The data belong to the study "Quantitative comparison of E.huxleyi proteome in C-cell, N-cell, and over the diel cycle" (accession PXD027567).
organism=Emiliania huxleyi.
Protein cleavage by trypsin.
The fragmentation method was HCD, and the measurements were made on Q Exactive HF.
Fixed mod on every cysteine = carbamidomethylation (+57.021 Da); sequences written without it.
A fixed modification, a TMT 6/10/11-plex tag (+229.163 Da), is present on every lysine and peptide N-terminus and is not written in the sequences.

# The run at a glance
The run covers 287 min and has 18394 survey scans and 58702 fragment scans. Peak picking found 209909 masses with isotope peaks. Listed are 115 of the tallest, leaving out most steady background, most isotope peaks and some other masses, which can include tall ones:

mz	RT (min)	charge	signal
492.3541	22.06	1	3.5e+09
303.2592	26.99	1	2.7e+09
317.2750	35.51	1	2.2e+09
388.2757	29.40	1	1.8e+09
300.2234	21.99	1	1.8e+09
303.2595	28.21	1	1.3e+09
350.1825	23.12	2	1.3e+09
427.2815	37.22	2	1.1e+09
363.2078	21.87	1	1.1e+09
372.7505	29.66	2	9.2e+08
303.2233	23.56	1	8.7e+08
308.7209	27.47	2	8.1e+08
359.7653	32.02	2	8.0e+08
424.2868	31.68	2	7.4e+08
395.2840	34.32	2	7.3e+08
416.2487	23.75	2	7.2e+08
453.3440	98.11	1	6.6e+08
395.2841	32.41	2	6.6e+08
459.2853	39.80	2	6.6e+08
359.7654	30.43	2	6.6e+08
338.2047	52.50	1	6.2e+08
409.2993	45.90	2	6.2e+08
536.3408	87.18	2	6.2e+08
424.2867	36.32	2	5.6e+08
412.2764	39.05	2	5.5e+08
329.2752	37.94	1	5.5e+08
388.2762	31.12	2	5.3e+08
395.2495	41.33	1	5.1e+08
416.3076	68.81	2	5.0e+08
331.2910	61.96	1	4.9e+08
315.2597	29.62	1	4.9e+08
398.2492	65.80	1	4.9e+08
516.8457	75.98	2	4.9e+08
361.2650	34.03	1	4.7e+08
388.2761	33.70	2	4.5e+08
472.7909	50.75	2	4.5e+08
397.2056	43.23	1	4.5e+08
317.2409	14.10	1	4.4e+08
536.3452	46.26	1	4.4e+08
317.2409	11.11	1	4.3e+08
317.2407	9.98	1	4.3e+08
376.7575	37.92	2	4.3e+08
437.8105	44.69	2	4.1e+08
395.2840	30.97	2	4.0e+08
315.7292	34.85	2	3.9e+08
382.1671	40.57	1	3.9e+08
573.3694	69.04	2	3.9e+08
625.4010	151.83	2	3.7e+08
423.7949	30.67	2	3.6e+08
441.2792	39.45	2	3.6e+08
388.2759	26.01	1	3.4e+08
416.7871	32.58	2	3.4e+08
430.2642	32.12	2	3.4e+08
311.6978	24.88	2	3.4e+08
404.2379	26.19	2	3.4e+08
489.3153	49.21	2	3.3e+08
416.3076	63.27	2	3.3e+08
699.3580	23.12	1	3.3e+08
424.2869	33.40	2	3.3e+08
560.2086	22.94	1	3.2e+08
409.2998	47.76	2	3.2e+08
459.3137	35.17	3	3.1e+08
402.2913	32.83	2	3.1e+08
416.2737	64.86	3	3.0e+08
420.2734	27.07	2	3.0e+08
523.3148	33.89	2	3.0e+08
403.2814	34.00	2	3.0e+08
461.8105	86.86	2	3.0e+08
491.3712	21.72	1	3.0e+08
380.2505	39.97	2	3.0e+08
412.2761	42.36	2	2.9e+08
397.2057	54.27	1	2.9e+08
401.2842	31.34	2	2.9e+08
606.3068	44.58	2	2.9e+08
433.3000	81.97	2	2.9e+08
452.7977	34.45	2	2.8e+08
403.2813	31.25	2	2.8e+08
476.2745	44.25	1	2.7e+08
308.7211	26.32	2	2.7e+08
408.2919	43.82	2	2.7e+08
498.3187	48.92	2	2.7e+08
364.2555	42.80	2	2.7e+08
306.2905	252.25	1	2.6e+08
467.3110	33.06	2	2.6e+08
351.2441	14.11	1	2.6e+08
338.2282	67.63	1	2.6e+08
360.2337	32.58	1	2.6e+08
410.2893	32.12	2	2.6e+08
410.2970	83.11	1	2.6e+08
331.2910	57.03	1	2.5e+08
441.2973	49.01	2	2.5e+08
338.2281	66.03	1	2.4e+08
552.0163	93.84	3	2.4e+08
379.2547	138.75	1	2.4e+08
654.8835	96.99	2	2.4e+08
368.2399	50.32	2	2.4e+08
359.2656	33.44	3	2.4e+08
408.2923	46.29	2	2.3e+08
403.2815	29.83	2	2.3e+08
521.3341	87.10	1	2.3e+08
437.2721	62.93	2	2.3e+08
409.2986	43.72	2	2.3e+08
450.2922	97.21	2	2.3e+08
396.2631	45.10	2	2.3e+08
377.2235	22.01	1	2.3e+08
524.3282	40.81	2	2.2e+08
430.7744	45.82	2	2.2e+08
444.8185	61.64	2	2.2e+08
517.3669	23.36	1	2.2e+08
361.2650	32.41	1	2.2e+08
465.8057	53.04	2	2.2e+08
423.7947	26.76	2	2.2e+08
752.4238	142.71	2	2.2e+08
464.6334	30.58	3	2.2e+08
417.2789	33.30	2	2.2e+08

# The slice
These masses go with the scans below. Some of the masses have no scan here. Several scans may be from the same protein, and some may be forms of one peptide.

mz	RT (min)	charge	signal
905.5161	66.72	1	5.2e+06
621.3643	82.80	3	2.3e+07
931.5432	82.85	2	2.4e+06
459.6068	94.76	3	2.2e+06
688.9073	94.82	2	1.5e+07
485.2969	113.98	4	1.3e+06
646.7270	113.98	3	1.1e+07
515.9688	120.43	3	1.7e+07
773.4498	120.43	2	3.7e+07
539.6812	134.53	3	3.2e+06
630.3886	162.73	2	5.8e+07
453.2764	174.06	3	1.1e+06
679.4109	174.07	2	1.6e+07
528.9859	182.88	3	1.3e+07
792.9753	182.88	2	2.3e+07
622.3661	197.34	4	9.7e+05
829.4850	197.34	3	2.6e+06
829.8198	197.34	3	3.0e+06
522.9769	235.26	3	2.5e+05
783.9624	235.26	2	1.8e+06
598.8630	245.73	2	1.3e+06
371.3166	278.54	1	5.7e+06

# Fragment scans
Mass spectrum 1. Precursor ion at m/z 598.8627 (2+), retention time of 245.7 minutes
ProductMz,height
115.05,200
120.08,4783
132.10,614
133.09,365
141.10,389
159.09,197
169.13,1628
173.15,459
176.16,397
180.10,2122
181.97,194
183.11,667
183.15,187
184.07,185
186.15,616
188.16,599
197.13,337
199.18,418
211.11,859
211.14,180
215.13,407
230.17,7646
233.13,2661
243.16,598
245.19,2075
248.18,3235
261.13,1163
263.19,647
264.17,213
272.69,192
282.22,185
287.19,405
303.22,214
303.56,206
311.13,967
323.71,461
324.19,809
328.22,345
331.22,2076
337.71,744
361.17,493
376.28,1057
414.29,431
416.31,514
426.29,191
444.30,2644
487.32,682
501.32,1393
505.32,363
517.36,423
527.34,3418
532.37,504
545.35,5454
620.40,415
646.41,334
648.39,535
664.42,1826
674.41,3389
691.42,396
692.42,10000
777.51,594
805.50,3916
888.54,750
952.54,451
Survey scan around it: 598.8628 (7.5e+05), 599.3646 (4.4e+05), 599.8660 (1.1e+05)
Possible sequences:
1) TLTFLM[Oxidation]LL	99%
Protein: ATP synthase subunit delta, chloroplastic (atpD, Q4G398)
Peak annotations: b4 (692.42) | whole tag (230.17) | b3 (545.35) | imm(F) (120.08) | b5 (805.50) | b3-H2O (527.34) | b4-H2O (674.41) | internal LM[Oxidation]-CO (233.13) | b2 (444.30) | b1 (331.22) | y2 (245.19) | a4 (664.42) | internal LM[Oxidation] (261.13) | b6-CH4SO (888.54) | y1 (132.10) | a5 (777.51) | a2 (416.31) | b6 (952.54) | a3 (517.36) | y3-CH4SO (328.22) | a1 (303.22) | b2-H2O (426.29)

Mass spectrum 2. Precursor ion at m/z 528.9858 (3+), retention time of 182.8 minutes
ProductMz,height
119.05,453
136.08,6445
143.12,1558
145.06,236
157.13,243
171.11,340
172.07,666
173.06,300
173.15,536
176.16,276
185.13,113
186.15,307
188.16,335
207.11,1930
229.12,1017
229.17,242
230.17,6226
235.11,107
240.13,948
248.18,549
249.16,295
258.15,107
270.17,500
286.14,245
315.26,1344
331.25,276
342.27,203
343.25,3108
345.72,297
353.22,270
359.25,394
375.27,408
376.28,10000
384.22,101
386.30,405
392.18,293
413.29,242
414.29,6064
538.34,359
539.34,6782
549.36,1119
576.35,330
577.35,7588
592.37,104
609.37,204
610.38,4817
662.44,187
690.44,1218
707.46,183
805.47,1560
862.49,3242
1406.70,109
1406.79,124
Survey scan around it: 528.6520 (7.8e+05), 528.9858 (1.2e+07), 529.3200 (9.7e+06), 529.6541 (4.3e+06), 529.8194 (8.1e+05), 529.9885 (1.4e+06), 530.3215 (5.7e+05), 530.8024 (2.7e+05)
Possible sequences:
1) IAYLDGIAYK	99%
Protein: ATP synthase subunit delta, chloroplastic (atpD, Q4G398)
Peak annotations: y1 (376.28) | b3 (577.35) | y2 (539.34) | imm(Y) (136.08) | whole tag (230.17) | b2 (414.29) | y3 (610.38) | b6 (862.49) | b1 (343.25) | internal AY-CO (207.11) | b5 (805.47) | internal GI-CO (143.12) | a1 (315.26) | b4 (690.44) | a3 (549.36) | internal LD (229.12) | y2++ (270.17) | a2 (386.30) | y1-NH3 (359.25) | internal GI (171.11) | internal DG (173.06) | internal YLD (392.18) | internal LDG (286.14) | internal IA-CO (157.13) | internal DG-CO (145.06) | a4 (662.44) | internal IA (185.13) | internal AY (235.11) | y3-H2O (592.37)

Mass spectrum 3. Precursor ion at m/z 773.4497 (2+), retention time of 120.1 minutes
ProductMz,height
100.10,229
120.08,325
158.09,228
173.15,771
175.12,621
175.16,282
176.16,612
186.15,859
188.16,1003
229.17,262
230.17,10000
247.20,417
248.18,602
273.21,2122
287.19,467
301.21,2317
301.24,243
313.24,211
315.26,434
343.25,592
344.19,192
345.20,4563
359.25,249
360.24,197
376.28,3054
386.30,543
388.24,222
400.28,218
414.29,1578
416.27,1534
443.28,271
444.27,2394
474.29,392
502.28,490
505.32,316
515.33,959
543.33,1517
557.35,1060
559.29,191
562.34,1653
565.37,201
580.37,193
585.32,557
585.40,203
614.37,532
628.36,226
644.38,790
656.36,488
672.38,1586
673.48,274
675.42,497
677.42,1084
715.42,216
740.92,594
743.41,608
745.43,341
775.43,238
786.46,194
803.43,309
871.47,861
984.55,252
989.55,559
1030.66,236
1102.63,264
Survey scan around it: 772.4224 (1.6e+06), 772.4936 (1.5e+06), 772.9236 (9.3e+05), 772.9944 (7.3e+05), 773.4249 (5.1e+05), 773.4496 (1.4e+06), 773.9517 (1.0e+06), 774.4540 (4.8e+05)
Possible sequences:
1) DVLGEQIGEK	99%
Protein: ATP synthase subunit delta, chloroplastic (atpD, Q4G398)
Peak annotations: whole tag (230.17) | b1 (345.20) | y1 (376.28) | b2 (444.27) | y3 (562.34) | a2 (416.27) | b3 (557.35) | b6 (871.47) | b5 (743.41) | y7 (989.55) | b4 (614.37) | y4 (675.42) | y2 (505.32) | y8 (1102.63) | b7 (984.55) | y1-NH3 (359.25) | a5 (715.42) | y5-NH3 (786.46)

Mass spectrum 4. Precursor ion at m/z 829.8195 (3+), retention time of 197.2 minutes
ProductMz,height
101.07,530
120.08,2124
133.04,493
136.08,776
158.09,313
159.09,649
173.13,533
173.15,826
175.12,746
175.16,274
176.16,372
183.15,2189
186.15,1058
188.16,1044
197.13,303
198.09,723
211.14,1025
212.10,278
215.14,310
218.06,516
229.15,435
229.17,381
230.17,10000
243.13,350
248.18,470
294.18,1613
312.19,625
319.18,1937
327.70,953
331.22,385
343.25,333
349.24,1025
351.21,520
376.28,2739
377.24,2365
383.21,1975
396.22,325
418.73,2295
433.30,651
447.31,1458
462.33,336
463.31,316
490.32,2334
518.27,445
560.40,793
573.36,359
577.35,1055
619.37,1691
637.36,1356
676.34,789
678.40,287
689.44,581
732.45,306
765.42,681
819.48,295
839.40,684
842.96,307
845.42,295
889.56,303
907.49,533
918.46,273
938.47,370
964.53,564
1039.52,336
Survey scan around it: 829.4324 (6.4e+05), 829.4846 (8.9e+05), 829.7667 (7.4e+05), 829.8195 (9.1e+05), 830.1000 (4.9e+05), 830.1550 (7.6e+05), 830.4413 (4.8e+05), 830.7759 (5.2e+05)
Possible sequences:
1) FLELSYKEESIEIAK at M+1	99%
Protein: ATP synthase subunit delta, chloroplastic (atpD, Q4G398)
Peak annotations: whole tag (230.17) | y1 (376.28) | b1 (377.24) | b2 (490.32) | imm(F) (120.08) | b3 (619.37) | y2 (447.31) | a1 (349.24) | y3 (560.40) | imm(Y) (136.08) | y4 (689.44) | b6-H2O (964.53) | a2 (462.33) | b10++ (842.96) | b4 (732.45) | y6 (889.56) | b5 (819.48)

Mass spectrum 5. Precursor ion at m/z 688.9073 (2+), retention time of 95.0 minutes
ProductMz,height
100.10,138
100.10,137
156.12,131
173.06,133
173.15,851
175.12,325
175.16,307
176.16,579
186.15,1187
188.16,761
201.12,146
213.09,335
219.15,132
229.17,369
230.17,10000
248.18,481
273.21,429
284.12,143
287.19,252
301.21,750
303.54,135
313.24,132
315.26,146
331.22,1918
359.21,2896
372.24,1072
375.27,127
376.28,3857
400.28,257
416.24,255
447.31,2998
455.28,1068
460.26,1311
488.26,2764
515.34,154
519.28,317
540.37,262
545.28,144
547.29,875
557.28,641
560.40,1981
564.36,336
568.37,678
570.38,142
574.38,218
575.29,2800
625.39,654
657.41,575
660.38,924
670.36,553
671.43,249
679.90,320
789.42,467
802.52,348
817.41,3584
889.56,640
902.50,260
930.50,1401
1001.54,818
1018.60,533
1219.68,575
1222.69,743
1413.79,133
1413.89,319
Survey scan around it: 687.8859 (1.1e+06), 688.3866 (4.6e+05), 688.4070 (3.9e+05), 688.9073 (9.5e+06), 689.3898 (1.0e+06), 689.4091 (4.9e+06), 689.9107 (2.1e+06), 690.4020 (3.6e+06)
Possible sequences:
1) EESIEIAK	99%
Protein: ATP synthase subunit delta, chloroplastic (atpD, Q4G398)
Peak annotations: whole tag (230.17) | y1 (376.28) | b5 (817.41) | y2 (447.31) | b1 (359.21) | b3 (575.29) | b2 (488.26) | y3 (560.40) | a1 (331.22) | b6 (930.50) | a2 (460.26) | a3 (547.29) | b7 (1001.54) | b3-H2O (557.28) | y6 (889.56) | b4-H2O (670.36) | y7 (1018.60) | a5 (789.42) | y5 (802.52) | precursor-H2O++ (679.90) | a6 (902.50) | y4-H2O (671.43) | internal SI (201.12)

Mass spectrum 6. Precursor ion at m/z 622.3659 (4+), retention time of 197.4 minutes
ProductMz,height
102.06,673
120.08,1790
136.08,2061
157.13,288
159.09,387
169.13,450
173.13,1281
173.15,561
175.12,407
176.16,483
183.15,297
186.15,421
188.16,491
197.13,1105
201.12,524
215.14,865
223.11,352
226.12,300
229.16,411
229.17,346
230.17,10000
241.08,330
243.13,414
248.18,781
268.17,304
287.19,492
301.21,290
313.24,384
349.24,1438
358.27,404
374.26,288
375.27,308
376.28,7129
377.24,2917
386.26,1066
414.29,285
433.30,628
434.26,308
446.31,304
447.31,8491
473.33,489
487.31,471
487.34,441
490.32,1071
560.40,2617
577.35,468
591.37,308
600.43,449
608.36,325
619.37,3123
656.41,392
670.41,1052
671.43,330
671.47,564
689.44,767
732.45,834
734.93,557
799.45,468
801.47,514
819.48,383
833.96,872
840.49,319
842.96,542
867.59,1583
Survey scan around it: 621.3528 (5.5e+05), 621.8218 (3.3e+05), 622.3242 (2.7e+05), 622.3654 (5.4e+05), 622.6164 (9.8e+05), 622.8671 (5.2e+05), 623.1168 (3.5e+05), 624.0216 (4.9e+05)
Against scan 5, the neutral mass is about 1109.63 Da heavier. The peaks in common include scan 5's y1, y2 and y3.
Possible sequences:
1) FLELSYKEESIEIAK	99%
Protein: ATP synthase subunit delta, chloroplastic (atpD, Q4G398)
Peak annotations: whole tag (230.17) | y2 (447.31) | y1 (376.28) | b3 (619.37) | b1 (377.24) | y3 (560.40) | imm(Y) (136.08) | imm(F) (120.08) | a1 (349.24) | internal LS-CO (173.13) | b2 (490.32) | b7++ (670.41) | b10-H2O++ (833.96) | internal LE-CO (215.14) | b4 (732.45) | y4 (689.44) | imm(E) (102.06) | b8++ (734.93) | b10++ (842.96) | internal LS (201.12) | b5-H2O (801.47) | internal KE (487.31) | b9++ (799.45) | internal LE (243.13) | y1-H2O (358.27) | b5 (819.48) | y4-H2O (671.43) | internal SYK (608.36) | a3 (591.37)

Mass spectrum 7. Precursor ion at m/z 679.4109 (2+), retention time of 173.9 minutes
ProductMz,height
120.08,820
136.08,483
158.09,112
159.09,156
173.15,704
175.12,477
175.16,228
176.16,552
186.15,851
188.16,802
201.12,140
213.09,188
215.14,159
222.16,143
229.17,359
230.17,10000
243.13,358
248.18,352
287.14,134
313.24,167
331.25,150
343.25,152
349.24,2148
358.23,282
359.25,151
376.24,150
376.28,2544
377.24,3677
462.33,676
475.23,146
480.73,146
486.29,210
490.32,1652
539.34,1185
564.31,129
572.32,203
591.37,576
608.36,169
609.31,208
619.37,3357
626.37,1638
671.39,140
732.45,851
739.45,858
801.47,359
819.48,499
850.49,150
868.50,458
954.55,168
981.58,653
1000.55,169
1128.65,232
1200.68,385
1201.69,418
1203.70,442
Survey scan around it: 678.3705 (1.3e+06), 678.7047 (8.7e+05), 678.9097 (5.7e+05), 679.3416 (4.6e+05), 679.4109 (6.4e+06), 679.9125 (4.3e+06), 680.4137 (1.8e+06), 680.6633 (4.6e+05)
Against scan 6, the neutral mass is about 1128.63 Da lighter. The peaks in common include scan 6's b1, b2, b3, b4, b5 and y1.
Possible sequences:
1) FLELSYK	99%
Protein: ATP synthase subunit delta, chloroplastic (atpD, Q4G398)
Peak annotations: whole tag (230.17) | b1 (377.24) | b3 (619.37) | y1 (376.28) | a1 (349.24) | b2 (490.32) | y3 (626.37) | y2 (539.34) | y4 (739.45) | b4 (732.45) | imm(F) (120.08) | a2 (462.33) | y6 (981.58) | a3 (591.37) | b5 (819.48) | imm(Y) (136.08) | y5 (868.50) | b5-H2O (801.47) | internal LE (243.13) | y3-H2O (608.36) | internal LE-CO (215.14) | y1-NH3 (359.25) | y5-H2O (850.49) | internal LS (201.12)

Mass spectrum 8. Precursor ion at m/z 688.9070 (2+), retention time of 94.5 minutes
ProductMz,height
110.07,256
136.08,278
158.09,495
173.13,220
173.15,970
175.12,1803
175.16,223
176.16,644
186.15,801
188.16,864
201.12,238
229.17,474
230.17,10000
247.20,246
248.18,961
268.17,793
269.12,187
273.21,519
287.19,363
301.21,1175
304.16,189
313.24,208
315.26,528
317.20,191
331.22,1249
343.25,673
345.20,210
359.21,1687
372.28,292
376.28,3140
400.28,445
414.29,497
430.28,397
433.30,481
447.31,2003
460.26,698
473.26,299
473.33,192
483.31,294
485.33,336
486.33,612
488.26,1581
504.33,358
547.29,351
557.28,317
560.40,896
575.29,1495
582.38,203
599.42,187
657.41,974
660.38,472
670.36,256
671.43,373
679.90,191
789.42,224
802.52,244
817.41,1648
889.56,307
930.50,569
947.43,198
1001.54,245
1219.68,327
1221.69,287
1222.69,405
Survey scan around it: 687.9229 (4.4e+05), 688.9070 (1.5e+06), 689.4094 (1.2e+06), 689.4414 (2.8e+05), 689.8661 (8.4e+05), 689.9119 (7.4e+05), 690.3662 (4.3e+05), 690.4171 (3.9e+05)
Same precursor as scan 5. The peaks in common include that scan's b5, b6, b7, y1, y2, y3, y5 and y6.
Possible sequences:
1) EESIEIAK	99%
Protein: ATP synthase subunit delta, chloroplastic (atpD, Q4G398)
Peak annotations: whole tag (230.17) | y1 (376.28) | y2 (447.31) | b1 (359.21) | b5 (817.41) | b2 (488.26) | b3 (575.29) | a1 (331.22) | y3 (560.40) | a2 (460.26) | b6 (930.50) | y4-H2O (671.43) | a3 (547.29) | b3-H2O (557.28) | y6 (889.56) | b4-H2O (670.36) | b7 (1001.54) | y5 (802.52) | a5 (789.42) | precursor-H2O++ (679.90)

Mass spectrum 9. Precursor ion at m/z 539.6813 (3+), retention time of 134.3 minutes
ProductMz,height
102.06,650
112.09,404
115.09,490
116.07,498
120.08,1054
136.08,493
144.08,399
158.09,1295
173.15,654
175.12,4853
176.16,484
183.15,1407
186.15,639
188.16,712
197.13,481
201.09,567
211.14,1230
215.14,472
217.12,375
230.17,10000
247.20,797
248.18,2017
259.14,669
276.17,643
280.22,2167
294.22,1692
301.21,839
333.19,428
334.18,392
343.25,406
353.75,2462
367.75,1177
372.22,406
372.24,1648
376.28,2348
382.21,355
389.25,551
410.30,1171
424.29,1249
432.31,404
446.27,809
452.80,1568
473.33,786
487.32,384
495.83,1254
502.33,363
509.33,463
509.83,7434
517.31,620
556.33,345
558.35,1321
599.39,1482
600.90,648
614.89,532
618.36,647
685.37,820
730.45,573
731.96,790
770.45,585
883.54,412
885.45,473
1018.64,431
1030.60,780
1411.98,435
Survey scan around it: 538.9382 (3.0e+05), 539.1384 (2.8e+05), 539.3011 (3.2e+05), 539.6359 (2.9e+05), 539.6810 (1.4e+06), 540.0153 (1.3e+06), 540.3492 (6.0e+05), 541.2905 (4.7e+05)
Possible sequences:
1) KFLGNPLITR	99%
Protein: ATP synthase subunit delta, chloroplastic (atpD, Q4G398)
Peak annotations: whole tag (230.17) | b5++ (509.83) | y1 (175.12) | b1++ (294.22) | b4++ (452.80) | y5 (599.39) | b6++ (558.35) | y1-NH3 (158.09) | b3++ (424.29) | b2++ (367.75) | imm(F) (120.08) | y9 (1030.60) | y2-NH3 (259.14) | y2 (276.17) | y7 (770.45) | y3 (389.25) | b7++ (614.89) | b5 (1018.64) | y8 (883.54) | y3-NH3 (372.22) | imm(R-NH3) (112.09) | y4 (502.33) | internal LGNP (382.21)

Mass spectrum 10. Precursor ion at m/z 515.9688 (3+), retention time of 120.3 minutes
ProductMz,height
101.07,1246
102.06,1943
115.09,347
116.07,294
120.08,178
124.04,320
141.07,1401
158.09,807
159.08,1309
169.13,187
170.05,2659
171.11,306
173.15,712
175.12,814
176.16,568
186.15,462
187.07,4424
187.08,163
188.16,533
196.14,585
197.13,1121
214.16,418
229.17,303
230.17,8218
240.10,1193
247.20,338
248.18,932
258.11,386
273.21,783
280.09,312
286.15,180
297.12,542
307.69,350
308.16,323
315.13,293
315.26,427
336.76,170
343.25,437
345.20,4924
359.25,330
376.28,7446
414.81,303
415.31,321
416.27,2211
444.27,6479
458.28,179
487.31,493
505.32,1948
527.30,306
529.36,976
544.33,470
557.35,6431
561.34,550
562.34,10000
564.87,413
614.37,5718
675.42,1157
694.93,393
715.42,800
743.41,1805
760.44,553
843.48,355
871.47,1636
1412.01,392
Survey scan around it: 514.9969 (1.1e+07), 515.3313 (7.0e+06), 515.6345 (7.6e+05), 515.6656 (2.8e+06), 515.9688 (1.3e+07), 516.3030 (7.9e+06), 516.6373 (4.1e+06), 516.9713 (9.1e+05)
Same neutral mass as scan 3, in a different charge state and at about the same time. The peaks in common include that scan's b3, b4, b5, b6, y1, y2, y3 and y4.
Possible sequences:
1) DVLGEQIGEK	99%
Protein: ATP synthase subunit delta, chloroplastic (atpD, Q4G398)
Peak annotations: y3 (562.34) | whole tag (230.17) | y1 (376.28) | b2 (444.27) | b3 (557.35) | b4 (614.37) | b1 (345.20) | internal GE (187.07) | a2 (416.27) | y2 (505.32) | imm(E) (102.06) | b5 (743.41) | b6 (871.47) | internal GE-CO (159.08) | imm(Q) (101.07) | internal EQ-H2O (240.10) | y4 (675.42) | a3 (529.36) | a5 (715.42) | internal GEQ-H2O (297.12) | y2-H2O (487.31) | y3-H2O (544.33) | internal EQ (258.11) | a6 (843.48) | y1-NH3 (359.25) | internal LG (171.11) | internal GEQ (315.13)

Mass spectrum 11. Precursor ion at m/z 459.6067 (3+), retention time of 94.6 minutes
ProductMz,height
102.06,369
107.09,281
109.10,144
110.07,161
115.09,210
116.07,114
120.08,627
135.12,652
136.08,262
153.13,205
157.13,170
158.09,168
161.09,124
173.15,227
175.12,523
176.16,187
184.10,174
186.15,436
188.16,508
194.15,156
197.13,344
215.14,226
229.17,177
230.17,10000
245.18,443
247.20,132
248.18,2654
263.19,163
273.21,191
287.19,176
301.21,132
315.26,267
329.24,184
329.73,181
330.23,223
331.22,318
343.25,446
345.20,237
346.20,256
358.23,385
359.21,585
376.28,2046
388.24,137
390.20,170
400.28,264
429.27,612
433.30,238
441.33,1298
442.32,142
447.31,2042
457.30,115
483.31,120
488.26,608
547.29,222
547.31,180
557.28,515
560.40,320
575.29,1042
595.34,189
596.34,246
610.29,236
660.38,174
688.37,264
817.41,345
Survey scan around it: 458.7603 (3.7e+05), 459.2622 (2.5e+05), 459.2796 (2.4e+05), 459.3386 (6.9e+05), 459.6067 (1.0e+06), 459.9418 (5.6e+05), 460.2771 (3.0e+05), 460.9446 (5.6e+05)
The same neutral mass as scan 8, in a different charge state and at about the same time. Shared peaks include scan 8's b1, b2, b3, b5, y1, y2 and y3.
Possible sequences:
1) EESIEIAK	99%
Protein: ATP synthase subunit delta, chloroplastic (atpD, Q4G398)
Peak annotations: whole tag (230.17) | y1 (376.28) | y2 (447.31) | b3 (575.29) | b2 (488.26) | b1 (359.21) | b3-H2O (557.28) | imm(E) (102.06) | b5 (817.41) | y3 (560.40) | a1 (331.22) | b4 (688.37) | a3 (547.29) | a4 (660.38)

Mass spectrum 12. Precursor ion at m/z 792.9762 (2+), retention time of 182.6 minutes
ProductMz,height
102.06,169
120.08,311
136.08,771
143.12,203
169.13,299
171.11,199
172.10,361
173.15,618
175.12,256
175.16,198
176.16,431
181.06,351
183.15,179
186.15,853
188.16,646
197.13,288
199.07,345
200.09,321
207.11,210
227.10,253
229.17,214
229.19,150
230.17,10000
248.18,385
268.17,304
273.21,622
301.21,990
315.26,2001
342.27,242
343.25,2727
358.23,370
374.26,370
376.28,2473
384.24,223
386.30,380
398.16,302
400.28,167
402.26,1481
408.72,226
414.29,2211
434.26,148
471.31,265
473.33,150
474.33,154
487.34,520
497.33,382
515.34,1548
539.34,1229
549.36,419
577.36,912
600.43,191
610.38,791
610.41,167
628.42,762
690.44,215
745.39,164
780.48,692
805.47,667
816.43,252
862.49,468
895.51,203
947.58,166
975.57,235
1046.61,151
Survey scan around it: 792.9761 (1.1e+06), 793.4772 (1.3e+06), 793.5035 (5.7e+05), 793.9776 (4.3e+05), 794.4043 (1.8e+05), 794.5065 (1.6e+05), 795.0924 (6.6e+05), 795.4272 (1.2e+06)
The same neutral mass as scan 2, in a different charge state and at about the same time. The peaks in common include scan 2's b2, b3, b4, b5, b6, y1, y2 and y3.
Possible sequences:
1) IAYLDGIAYK	99%
Protein: ATP synthase subunit delta, chloroplastic (atpD, Q4G398)
Peak annotations: whole tag (230.17) | b1 (343.25) | y1 (376.28) | b2 (414.29) | a1 (315.26) | y2 (539.34) | b3 (577.36) | y3 (610.38) | imm(Y) (136.08) | y5 (780.48) | b5 (805.47) | b6 (862.49) | a3 (549.36) | a2 (386.30) | b7 (975.57) | b4 (690.44) | y6 (895.51) | a7 (947.58) | b8 (1046.61)

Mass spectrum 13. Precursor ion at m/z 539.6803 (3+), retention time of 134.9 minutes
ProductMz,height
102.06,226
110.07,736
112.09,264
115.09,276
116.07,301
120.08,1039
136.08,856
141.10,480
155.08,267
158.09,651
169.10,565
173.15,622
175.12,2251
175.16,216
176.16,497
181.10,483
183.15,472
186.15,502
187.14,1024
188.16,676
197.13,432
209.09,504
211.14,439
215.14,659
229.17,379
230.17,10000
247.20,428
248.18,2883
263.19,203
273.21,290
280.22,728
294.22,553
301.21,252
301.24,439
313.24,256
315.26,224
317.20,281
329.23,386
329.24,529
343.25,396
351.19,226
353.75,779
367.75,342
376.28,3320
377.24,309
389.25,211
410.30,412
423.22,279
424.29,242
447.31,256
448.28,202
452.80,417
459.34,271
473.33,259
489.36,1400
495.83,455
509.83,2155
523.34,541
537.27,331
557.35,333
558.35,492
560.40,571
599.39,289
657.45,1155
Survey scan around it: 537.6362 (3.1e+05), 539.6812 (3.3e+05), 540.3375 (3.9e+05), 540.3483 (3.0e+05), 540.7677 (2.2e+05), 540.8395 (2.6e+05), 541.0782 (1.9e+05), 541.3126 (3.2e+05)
Same precursor as scan 9. The peaks in common include scan 9's b2++, b3++, b4++, b5++, b6++, y1, y3 and y5.
Possible sequences:
1) KFLGNPLITR	99%
Protein: ATP synthase subunit delta, chloroplastic (atpD, Q4G398)
Peak annotations: whole tag (230.17) | y1 (175.12) | b5++ (509.83) | imm(F) (120.08) | y1-NH3 (158.09) | b1++ (294.22) | b6++ (558.35) | b4++ (452.80) | b2++ (367.75) | y5 (599.39) | imm(R-NH3) (112.09) | b3++ (424.29) | y3 (389.25)

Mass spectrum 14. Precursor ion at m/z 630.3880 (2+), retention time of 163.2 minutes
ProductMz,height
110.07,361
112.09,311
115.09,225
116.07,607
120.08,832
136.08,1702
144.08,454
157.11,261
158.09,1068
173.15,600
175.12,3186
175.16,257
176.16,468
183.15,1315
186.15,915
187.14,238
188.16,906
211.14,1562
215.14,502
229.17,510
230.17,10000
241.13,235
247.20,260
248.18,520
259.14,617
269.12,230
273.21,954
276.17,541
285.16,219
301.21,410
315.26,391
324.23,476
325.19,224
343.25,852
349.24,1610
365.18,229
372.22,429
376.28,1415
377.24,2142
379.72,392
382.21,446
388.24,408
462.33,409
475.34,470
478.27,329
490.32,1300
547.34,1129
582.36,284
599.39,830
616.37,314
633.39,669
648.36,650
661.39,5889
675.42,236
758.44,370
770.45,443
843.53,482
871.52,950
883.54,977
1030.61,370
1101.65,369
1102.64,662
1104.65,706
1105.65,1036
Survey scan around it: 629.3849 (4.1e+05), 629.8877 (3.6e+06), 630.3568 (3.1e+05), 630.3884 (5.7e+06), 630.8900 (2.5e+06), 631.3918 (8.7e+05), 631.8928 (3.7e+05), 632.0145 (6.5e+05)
Compared with scan 9, this peptide measures about 357.26 Da lighter. Shared peaks include that scan's y1, y2, y5, y7 and y8. Shifted by that mass: scan 9's b5 to 661.39 (b4 here).
Possible sequences:
1) FLGNPLITR	99%
Protein: ATP synthase subunit delta, chloroplastic (atpD, Q4G398)
Peak annotations: whole tag (230.17) | b4 (661.39) | y1 (175.12) | b1 (377.24) | a1 (349.24) | b2 (490.32) | b3 (547.34) | y1-NH3 (158.09) | y8 (883.54) | b6 (871.52) | imm(F) (120.08) | y5 (599.39) | a4 (633.39) | y2-NH3 (259.14) | y2 (276.17) | a6 (843.53) | internal PLI (324.23) | internal LGNP (382.21) | y7 (770.45) | y3-NH3 (372.22) | a2 (462.33) | b5 (758.44) | imm(R-NH3) (112.09) | y5-NH3 (582.36) | y1-H2O (157.11) | internal GNP (269.12) | internal NPL (325.19) | internal LGN (285.16)

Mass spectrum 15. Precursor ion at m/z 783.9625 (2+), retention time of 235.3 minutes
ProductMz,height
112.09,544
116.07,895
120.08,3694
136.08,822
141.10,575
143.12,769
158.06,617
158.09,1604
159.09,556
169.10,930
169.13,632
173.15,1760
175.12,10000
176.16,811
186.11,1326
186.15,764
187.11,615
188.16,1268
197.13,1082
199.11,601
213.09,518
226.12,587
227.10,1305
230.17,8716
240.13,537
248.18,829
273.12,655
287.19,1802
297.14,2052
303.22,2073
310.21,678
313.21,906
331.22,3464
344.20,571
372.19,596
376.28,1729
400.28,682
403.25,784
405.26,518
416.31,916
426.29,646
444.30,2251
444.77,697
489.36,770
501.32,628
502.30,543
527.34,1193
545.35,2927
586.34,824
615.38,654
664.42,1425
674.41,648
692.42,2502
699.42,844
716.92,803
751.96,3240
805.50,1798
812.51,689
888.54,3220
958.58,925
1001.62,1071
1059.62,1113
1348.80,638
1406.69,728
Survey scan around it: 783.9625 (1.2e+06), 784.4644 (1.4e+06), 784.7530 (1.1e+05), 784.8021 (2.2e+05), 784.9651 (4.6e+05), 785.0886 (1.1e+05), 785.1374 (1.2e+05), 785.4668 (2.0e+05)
Relative to scan 1, the neutral mass is about 370.20 Da heavier. The peaks in common include scan 1's b1, b2, b3, b4 and b5. Shifted by that mass: that scan's y1 to 502.30 (y4 here), y2 to 615.38 (y5 here).
Possible sequences:
1) TLTFLM[Oxidation]LLVDR	99%
Protein: ATP synthase subunit delta, chloroplastic (atpD, Q4G398)
Peak annotations: y1 (175.12) | whole tag (230.17) | imm(F) (120.08) | b1 (331.22) | precursor-CH4SO++ (751.96) | b6-CH4SO (888.54) | b3 (545.35) | b4 (692.42) | b2 (444.30) | a1 (303.22) | b5 (805.50) | y1-NH3 (158.09) | a4 (664.42) | b3-H2O (527.34) | y9-CH4SO (1059.62) | b7-CH4SO (1001.62) | y8-CH4SO (958.58) | a2 (416.31) | y2-NH3 (273.12) | y5 (615.38) | b4-H2O (674.41) | b2-H2O (426.29) | y3-NH3 (372.19) | imm(R-NH3) (112.09) | y4 (502.30)

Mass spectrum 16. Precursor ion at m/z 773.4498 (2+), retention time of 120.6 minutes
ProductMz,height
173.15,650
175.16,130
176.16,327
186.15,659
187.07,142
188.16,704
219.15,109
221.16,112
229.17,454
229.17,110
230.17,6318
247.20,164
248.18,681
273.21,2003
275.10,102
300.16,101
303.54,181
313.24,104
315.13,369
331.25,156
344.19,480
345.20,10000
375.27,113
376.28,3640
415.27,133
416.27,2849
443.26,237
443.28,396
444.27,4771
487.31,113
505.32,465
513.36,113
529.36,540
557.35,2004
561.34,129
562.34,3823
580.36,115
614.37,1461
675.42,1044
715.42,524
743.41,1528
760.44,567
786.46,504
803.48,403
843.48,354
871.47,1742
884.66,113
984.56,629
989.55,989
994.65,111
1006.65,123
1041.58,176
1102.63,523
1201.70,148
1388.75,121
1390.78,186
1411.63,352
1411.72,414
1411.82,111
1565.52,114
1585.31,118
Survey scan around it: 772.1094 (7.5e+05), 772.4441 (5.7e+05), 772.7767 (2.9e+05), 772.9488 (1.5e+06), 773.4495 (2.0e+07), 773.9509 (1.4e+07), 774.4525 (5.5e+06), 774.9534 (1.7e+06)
The same precursor as scan 3. The peaks in common include that scan's b6, b7, y1, y2, y3, y4, y7 and y8.
Possible sequences:
1) DVLGEQIGEK	99%
Protein: ATP synthase subunit delta, chloroplastic (atpD, Q4G398)
Peak annotations: b1 (345.20) | whole tag (230.17) | b2 (444.27) | y3 (562.34) | y1 (376.28) | a2 (416.27) | b3 (557.35) | b6 (871.47) | b5 (743.41) | b4 (614.37) | y4 (675.42) | y7 (989.55) | b7 (984.56) | a3 (529.36) | a5 (715.42) | y8 (1102.63) | y5-NH3 (786.46) | y2 (505.32) | y5 (803.48) | internal GEQ (315.13) | a6 (843.48) | b8 (1041.58) | y9 (1201.70) | internal GE (187.07) | y2-H2O (487.31) | internal LGE (300.16)

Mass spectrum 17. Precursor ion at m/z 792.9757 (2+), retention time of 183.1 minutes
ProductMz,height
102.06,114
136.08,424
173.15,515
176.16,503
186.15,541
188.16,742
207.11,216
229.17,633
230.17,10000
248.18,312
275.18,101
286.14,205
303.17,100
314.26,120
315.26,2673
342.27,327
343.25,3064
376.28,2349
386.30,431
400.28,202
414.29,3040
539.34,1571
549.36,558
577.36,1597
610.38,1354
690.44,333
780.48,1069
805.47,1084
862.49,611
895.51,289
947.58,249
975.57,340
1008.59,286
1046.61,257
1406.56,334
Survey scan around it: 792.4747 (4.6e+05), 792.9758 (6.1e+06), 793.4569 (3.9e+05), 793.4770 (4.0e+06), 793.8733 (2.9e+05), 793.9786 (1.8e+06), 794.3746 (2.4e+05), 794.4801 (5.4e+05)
The same precursor as scan 12. Recurring here: scan 12's b6, b7, b8, y1, y2, y3, y5 and y6.
Possible sequences:
1) IAYLDGIAYK	99%
Protein: ATP synthase subunit delta, chloroplastic (atpD, Q4G398)
Peak annotations: whole tag (230.17) | b1 (343.25) | b2 (414.29) | a1 (315.26) | y1 (376.28) | b3 (577.36) | y2 (539.34) | y3 (610.38) | b5 (805.47) | y5 (780.48) | b6 (862.49) | a3 (549.36) | a2 (386.30) | imm(Y) (136.08) | b7 (975.57) | b4 (690.44) | y6 (895.51) | y7 (1008.59) | b8 (1046.61) | a7 (947.58) | internal LDG (286.14)

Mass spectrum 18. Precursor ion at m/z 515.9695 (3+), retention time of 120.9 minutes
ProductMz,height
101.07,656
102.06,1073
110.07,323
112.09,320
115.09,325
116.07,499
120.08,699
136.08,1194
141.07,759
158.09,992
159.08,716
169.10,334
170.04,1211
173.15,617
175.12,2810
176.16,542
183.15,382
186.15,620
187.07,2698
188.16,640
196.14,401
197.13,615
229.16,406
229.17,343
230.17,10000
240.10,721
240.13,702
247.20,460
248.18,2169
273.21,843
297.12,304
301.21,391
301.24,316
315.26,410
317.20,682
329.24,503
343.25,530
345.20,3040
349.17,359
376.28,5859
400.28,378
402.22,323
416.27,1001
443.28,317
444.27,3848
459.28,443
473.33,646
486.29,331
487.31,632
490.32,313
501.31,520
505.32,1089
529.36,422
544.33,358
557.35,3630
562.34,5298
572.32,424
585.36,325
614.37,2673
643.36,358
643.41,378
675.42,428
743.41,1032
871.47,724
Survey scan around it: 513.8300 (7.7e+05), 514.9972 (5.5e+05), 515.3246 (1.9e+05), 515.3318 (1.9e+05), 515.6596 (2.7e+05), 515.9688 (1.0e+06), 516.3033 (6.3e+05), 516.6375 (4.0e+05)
The same neutral mass as scan 16, at another charge and at about the same time. The peaks in common include scan 16's b3, b4, b5, b6, y1, y2, y3 and y4.
Possible sequences:
1) DVLGEQIGEK	99%
Protein: ATP synthase subunit delta, chloroplastic (atpD, Q4G398)
Peak annotations: whole tag (230.17) | y1 (376.28) | y3 (562.34) | b2 (444.27) | b3 (557.35) | b1 (345.20) | internal GE (187.07) | b4 (614.37) | y2 (505.32) | imm(E) (102.06) | b5 (743.41) | a2 (416.27) | b6 (871.47) | internal GE-CO (159.08) | a1 (317.20) | imm(Q) (101.07) | y2-H2O (487.31) | y4 (675.42) | a3 (529.36) | y3-H2O (544.33)

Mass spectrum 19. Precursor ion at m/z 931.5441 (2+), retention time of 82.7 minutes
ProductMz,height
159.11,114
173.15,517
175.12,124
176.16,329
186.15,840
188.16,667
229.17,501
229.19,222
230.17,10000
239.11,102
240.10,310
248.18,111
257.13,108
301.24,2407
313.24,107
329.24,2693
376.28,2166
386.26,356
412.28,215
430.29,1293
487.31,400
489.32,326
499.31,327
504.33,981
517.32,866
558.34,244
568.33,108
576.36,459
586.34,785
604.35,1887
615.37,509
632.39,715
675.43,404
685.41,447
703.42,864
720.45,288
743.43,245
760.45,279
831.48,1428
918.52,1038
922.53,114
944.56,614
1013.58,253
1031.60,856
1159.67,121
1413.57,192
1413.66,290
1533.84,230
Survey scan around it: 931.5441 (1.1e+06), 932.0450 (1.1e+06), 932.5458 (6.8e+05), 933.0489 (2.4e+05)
Possible sequences:
1) VTSSVQLSAQQQK	99%
Protein: ATP synthase subunit delta, chloroplastic (atpD, Q4G398)
Peak annotations: whole tag (230.17) | b1 (329.24) | a1 (301.24) | y1 (376.28) | b4 (604.35) | b6 (831.48) | b2 (430.29) | y6 (918.52) | y2 (504.33) | b3 (517.32) | b5 (703.42) | b8 (1031.60) | b4-H2O (586.34) | y3 (632.39) | b7 (944.56) | y3-NH3 (615.37) | a4 (576.36) | b5-H2O (685.41) | a5 (675.43) | y2-NH3 (487.31) | b3-H2O (499.31) | a3 (489.32) | y4 (760.45) | b8-H2O (1013.58) | y4-NH3 (743.43) | y12 (1533.84) | b2-H2O (412.28) | y8 (1159.67) | precursor-H2O++ (922.53) | internal QQ (257.13)

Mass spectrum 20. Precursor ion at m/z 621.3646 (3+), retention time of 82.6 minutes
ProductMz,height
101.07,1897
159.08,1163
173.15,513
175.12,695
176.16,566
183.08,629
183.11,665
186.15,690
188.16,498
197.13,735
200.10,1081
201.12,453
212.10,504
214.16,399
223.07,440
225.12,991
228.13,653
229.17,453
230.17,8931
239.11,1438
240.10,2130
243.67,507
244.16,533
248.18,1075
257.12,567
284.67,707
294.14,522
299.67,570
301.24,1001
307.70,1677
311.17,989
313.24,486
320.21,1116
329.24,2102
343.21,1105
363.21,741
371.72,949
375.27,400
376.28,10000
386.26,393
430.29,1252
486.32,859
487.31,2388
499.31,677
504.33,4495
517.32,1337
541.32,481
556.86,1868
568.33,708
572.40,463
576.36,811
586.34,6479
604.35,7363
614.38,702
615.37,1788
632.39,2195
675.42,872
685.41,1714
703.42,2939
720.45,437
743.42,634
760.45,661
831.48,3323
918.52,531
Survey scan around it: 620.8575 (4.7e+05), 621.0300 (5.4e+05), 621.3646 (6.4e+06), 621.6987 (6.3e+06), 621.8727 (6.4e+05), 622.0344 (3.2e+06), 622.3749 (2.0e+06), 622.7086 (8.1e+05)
Same neutral mass as scan 19, in a different charge state and at about the same time. Recurring here: that scan's b4, b5, b6, y1, y2, y3, y4 and y6.
Possible sequences:
1) VTSSVQLSAQQQK	99%
Protein: ATP synthase subunit delta, chloroplastic (atpD, Q4G398)
Peak annotations: y1 (376.28) | whole tag (230.17) | b4 (604.35) | b4-H2O (586.34) | y2 (504.33) | b6 (831.48) | b5 (703.42) | y2-NH3 (487.31) | y3 (632.39) | b1 (329.24) | imm(Q) (101.07) | precursor-H2O+++ (615.37) | b5-H2O (685.41) | b3 (517.32) | b2 (430.29) | internal SA (159.08) | internal AQ (200.10) | a1 (301.24) | a5 (675.42) | y2-H2O (486.32) | a4 (576.36) | y3-H2O (614.38) | b3-H2O (499.31) | internal LS-H2O (183.11) | y4 (760.45) | internal VQ (228.13) | y4-NH3 (743.42) | internal QQ (257.12) | y2-NH3++ (244.16) | y6 (918.52) | internal LS (201.12)

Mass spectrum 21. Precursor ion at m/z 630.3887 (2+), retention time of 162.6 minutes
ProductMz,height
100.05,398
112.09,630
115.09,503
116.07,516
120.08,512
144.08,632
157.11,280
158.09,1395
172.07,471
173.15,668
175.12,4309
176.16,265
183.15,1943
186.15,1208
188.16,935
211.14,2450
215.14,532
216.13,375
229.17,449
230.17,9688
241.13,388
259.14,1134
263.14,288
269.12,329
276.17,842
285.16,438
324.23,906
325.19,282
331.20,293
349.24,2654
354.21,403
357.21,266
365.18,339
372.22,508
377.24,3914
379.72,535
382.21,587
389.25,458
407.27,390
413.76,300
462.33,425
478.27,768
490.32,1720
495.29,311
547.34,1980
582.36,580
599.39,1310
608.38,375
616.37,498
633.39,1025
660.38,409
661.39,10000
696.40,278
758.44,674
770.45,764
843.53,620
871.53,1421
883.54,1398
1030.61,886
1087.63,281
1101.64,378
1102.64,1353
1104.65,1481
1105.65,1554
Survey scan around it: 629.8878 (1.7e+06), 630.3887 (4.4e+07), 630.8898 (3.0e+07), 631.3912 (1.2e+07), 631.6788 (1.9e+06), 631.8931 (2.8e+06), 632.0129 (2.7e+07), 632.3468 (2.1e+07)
The same precursor as scan 14. The peaks in common include scan 14's b4, b5, b6, y1, y2, y5, y7 and y8.
Possible sequences:
1) FLGNPLITR	99%
Protein: ATP synthase subunit delta, chloroplastic (atpD, Q4G398)
Peak annotations: b4 (661.39) | whole tag (230.17) | y1 (175.12) | b1 (377.24) | a1 (349.24) | internal PL (211.14) | b3 (547.34) | internal PL-CO (183.15) | b2 (490.32) | b6 (871.53) | y8 (883.54) | y1-NH3 (158.09) | y5 (599.39) | y2-NH3 (259.14) | a4 (633.39) | internal PLI (324.23) | y2 (276.17) | y7 (770.45) | b5 (758.44) | internal GN-CO (144.08) | imm(R-NH3) (112.09) | a6 (843.53) | internal LGNP (382.21) | y5-NH3 (582.36) | internal IT (215.14) | imm(F) (120.08) | y3-NH3 (372.22) | internal GN (172.07) | y3 (389.25) | internal LGN (285.16) | a2 (462.33) | internal GNP (269.12) | internal NPL (325.19) | y1-H2O (157.11) | y6-NH3 (696.40)

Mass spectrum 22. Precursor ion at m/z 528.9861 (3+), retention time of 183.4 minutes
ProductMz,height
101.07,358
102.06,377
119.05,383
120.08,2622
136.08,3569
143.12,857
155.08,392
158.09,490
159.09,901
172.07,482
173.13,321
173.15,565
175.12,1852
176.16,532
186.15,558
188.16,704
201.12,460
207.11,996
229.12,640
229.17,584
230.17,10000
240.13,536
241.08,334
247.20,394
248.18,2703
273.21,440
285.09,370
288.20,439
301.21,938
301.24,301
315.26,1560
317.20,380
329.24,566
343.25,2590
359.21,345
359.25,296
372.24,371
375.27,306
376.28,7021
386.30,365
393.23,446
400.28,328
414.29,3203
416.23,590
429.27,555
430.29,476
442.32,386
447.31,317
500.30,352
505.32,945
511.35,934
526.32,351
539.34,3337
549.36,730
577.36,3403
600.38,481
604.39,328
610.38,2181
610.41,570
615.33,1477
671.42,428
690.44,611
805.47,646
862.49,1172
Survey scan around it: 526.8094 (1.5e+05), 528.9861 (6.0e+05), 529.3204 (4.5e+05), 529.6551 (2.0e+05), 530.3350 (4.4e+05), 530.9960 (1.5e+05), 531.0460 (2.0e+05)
The same neutral mass as scan 17, in a different charge state and at about the same time. Recurring here: that scan's b2, b3, b4, b5, b6, y1, y2 and y3.
Possible sequences:
1) IAYLDGIAYK	99%
Protein: ATP synthase subunit delta, chloroplastic (atpD, Q4G398)
Peak annotations: whole tag (230.17) | y1 (376.28) | imm(Y) (136.08) | b3 (577.36) | y2 (539.34) | b2 (414.29) | b1 (343.25) | y3 (610.38) | a1 (315.26) | b6 (862.49) | a3 (549.36) | b5 (805.47) | internal LD (229.12) | b4 (690.44) | internal LD-CO (201.12) | a2 (386.30) | y1-NH3 (359.25)

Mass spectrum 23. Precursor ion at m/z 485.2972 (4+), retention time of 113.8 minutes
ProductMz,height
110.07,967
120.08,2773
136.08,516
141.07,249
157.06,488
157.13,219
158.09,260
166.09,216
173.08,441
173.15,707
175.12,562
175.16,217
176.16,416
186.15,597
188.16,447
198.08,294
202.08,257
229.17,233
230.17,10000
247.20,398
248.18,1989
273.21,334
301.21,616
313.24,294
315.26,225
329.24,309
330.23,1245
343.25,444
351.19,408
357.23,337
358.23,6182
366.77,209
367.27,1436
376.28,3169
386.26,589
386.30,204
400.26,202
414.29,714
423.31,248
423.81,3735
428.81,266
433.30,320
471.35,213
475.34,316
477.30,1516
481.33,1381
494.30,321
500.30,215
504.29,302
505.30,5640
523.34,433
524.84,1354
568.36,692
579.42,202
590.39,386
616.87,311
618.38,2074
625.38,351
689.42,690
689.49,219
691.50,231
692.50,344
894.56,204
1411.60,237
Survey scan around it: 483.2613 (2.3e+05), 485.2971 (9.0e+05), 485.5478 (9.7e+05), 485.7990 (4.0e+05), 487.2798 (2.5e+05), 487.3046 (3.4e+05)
Possible sequences:
1) QFLANSSDLKK	99%
Protein: ATP synthase subunit delta, chloroplastic (atpD, Q4G398)
Peak annotations: whole tag (230.17) | b1 (358.23) | b2 (505.30) | y3++ (423.81) | y1 (376.28) | imm(F) (120.08) | b3 (618.38) | a2 (477.30) | y2++ (367.27) | y4++ (481.33) | y5++ (524.84) | a1 (330.23) | y6++ (568.36) | b4 (689.42) | a3 (590.39) | y7++ (625.38) | y7-NH3++ (616.87) | internal NS (202.08) | internal LK (471.35)

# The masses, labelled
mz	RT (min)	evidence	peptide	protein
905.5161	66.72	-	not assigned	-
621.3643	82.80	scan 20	VTSSVQLSAQQQK	atpD
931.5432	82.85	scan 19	VTSSVQLSAQQQK	atpD
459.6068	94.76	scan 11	EESIEIAK	atpD
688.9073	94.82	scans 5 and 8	EESIEIAK	atpD
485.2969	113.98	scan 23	QFLANSSDLKK	atpD
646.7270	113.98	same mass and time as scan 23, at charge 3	QFLANSSDLKK	atpD
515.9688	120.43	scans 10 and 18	DVLGEQIGEK	atpD
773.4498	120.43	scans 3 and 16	DVLGEQIGEK	atpD
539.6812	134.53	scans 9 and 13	KFLGNPLITR	atpD
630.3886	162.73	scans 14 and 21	FLGNPLITR	atpD
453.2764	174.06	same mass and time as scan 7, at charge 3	FLELSYK	atpD
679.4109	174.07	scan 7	FLELSYK	atpD
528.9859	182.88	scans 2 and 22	IAYLDGIAYK	atpD
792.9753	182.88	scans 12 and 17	IAYLDGIAYK	atpD
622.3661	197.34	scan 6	FLELSYKEESIEIAK	atpD
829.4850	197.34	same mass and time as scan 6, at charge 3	FLELSYKEESIEIAK	atpD
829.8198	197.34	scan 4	FLELSYKEESIEIAK at M+1	atpD
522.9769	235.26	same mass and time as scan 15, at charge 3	TLTFLM[Oxidation]LLVDR	atpD
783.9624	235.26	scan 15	TLTFLM[Oxidation]LLVDR	atpD
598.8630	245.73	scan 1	TLTFLM[Oxidation]LL	atpD
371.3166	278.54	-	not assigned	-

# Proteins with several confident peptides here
- Scans 1, 2, 3, 4, 5, 6, 7, 8, 9, 10, 11, 12, 13, 14, 15, 16, 17, 18, 19, 20, 21, 22 and 23: 11 peptides of ATP synthase subunit delta, chloroplastic (atpD, Q4G398). These scans cover residues 36-55, 64-84 and 87-124 of its 180 residues.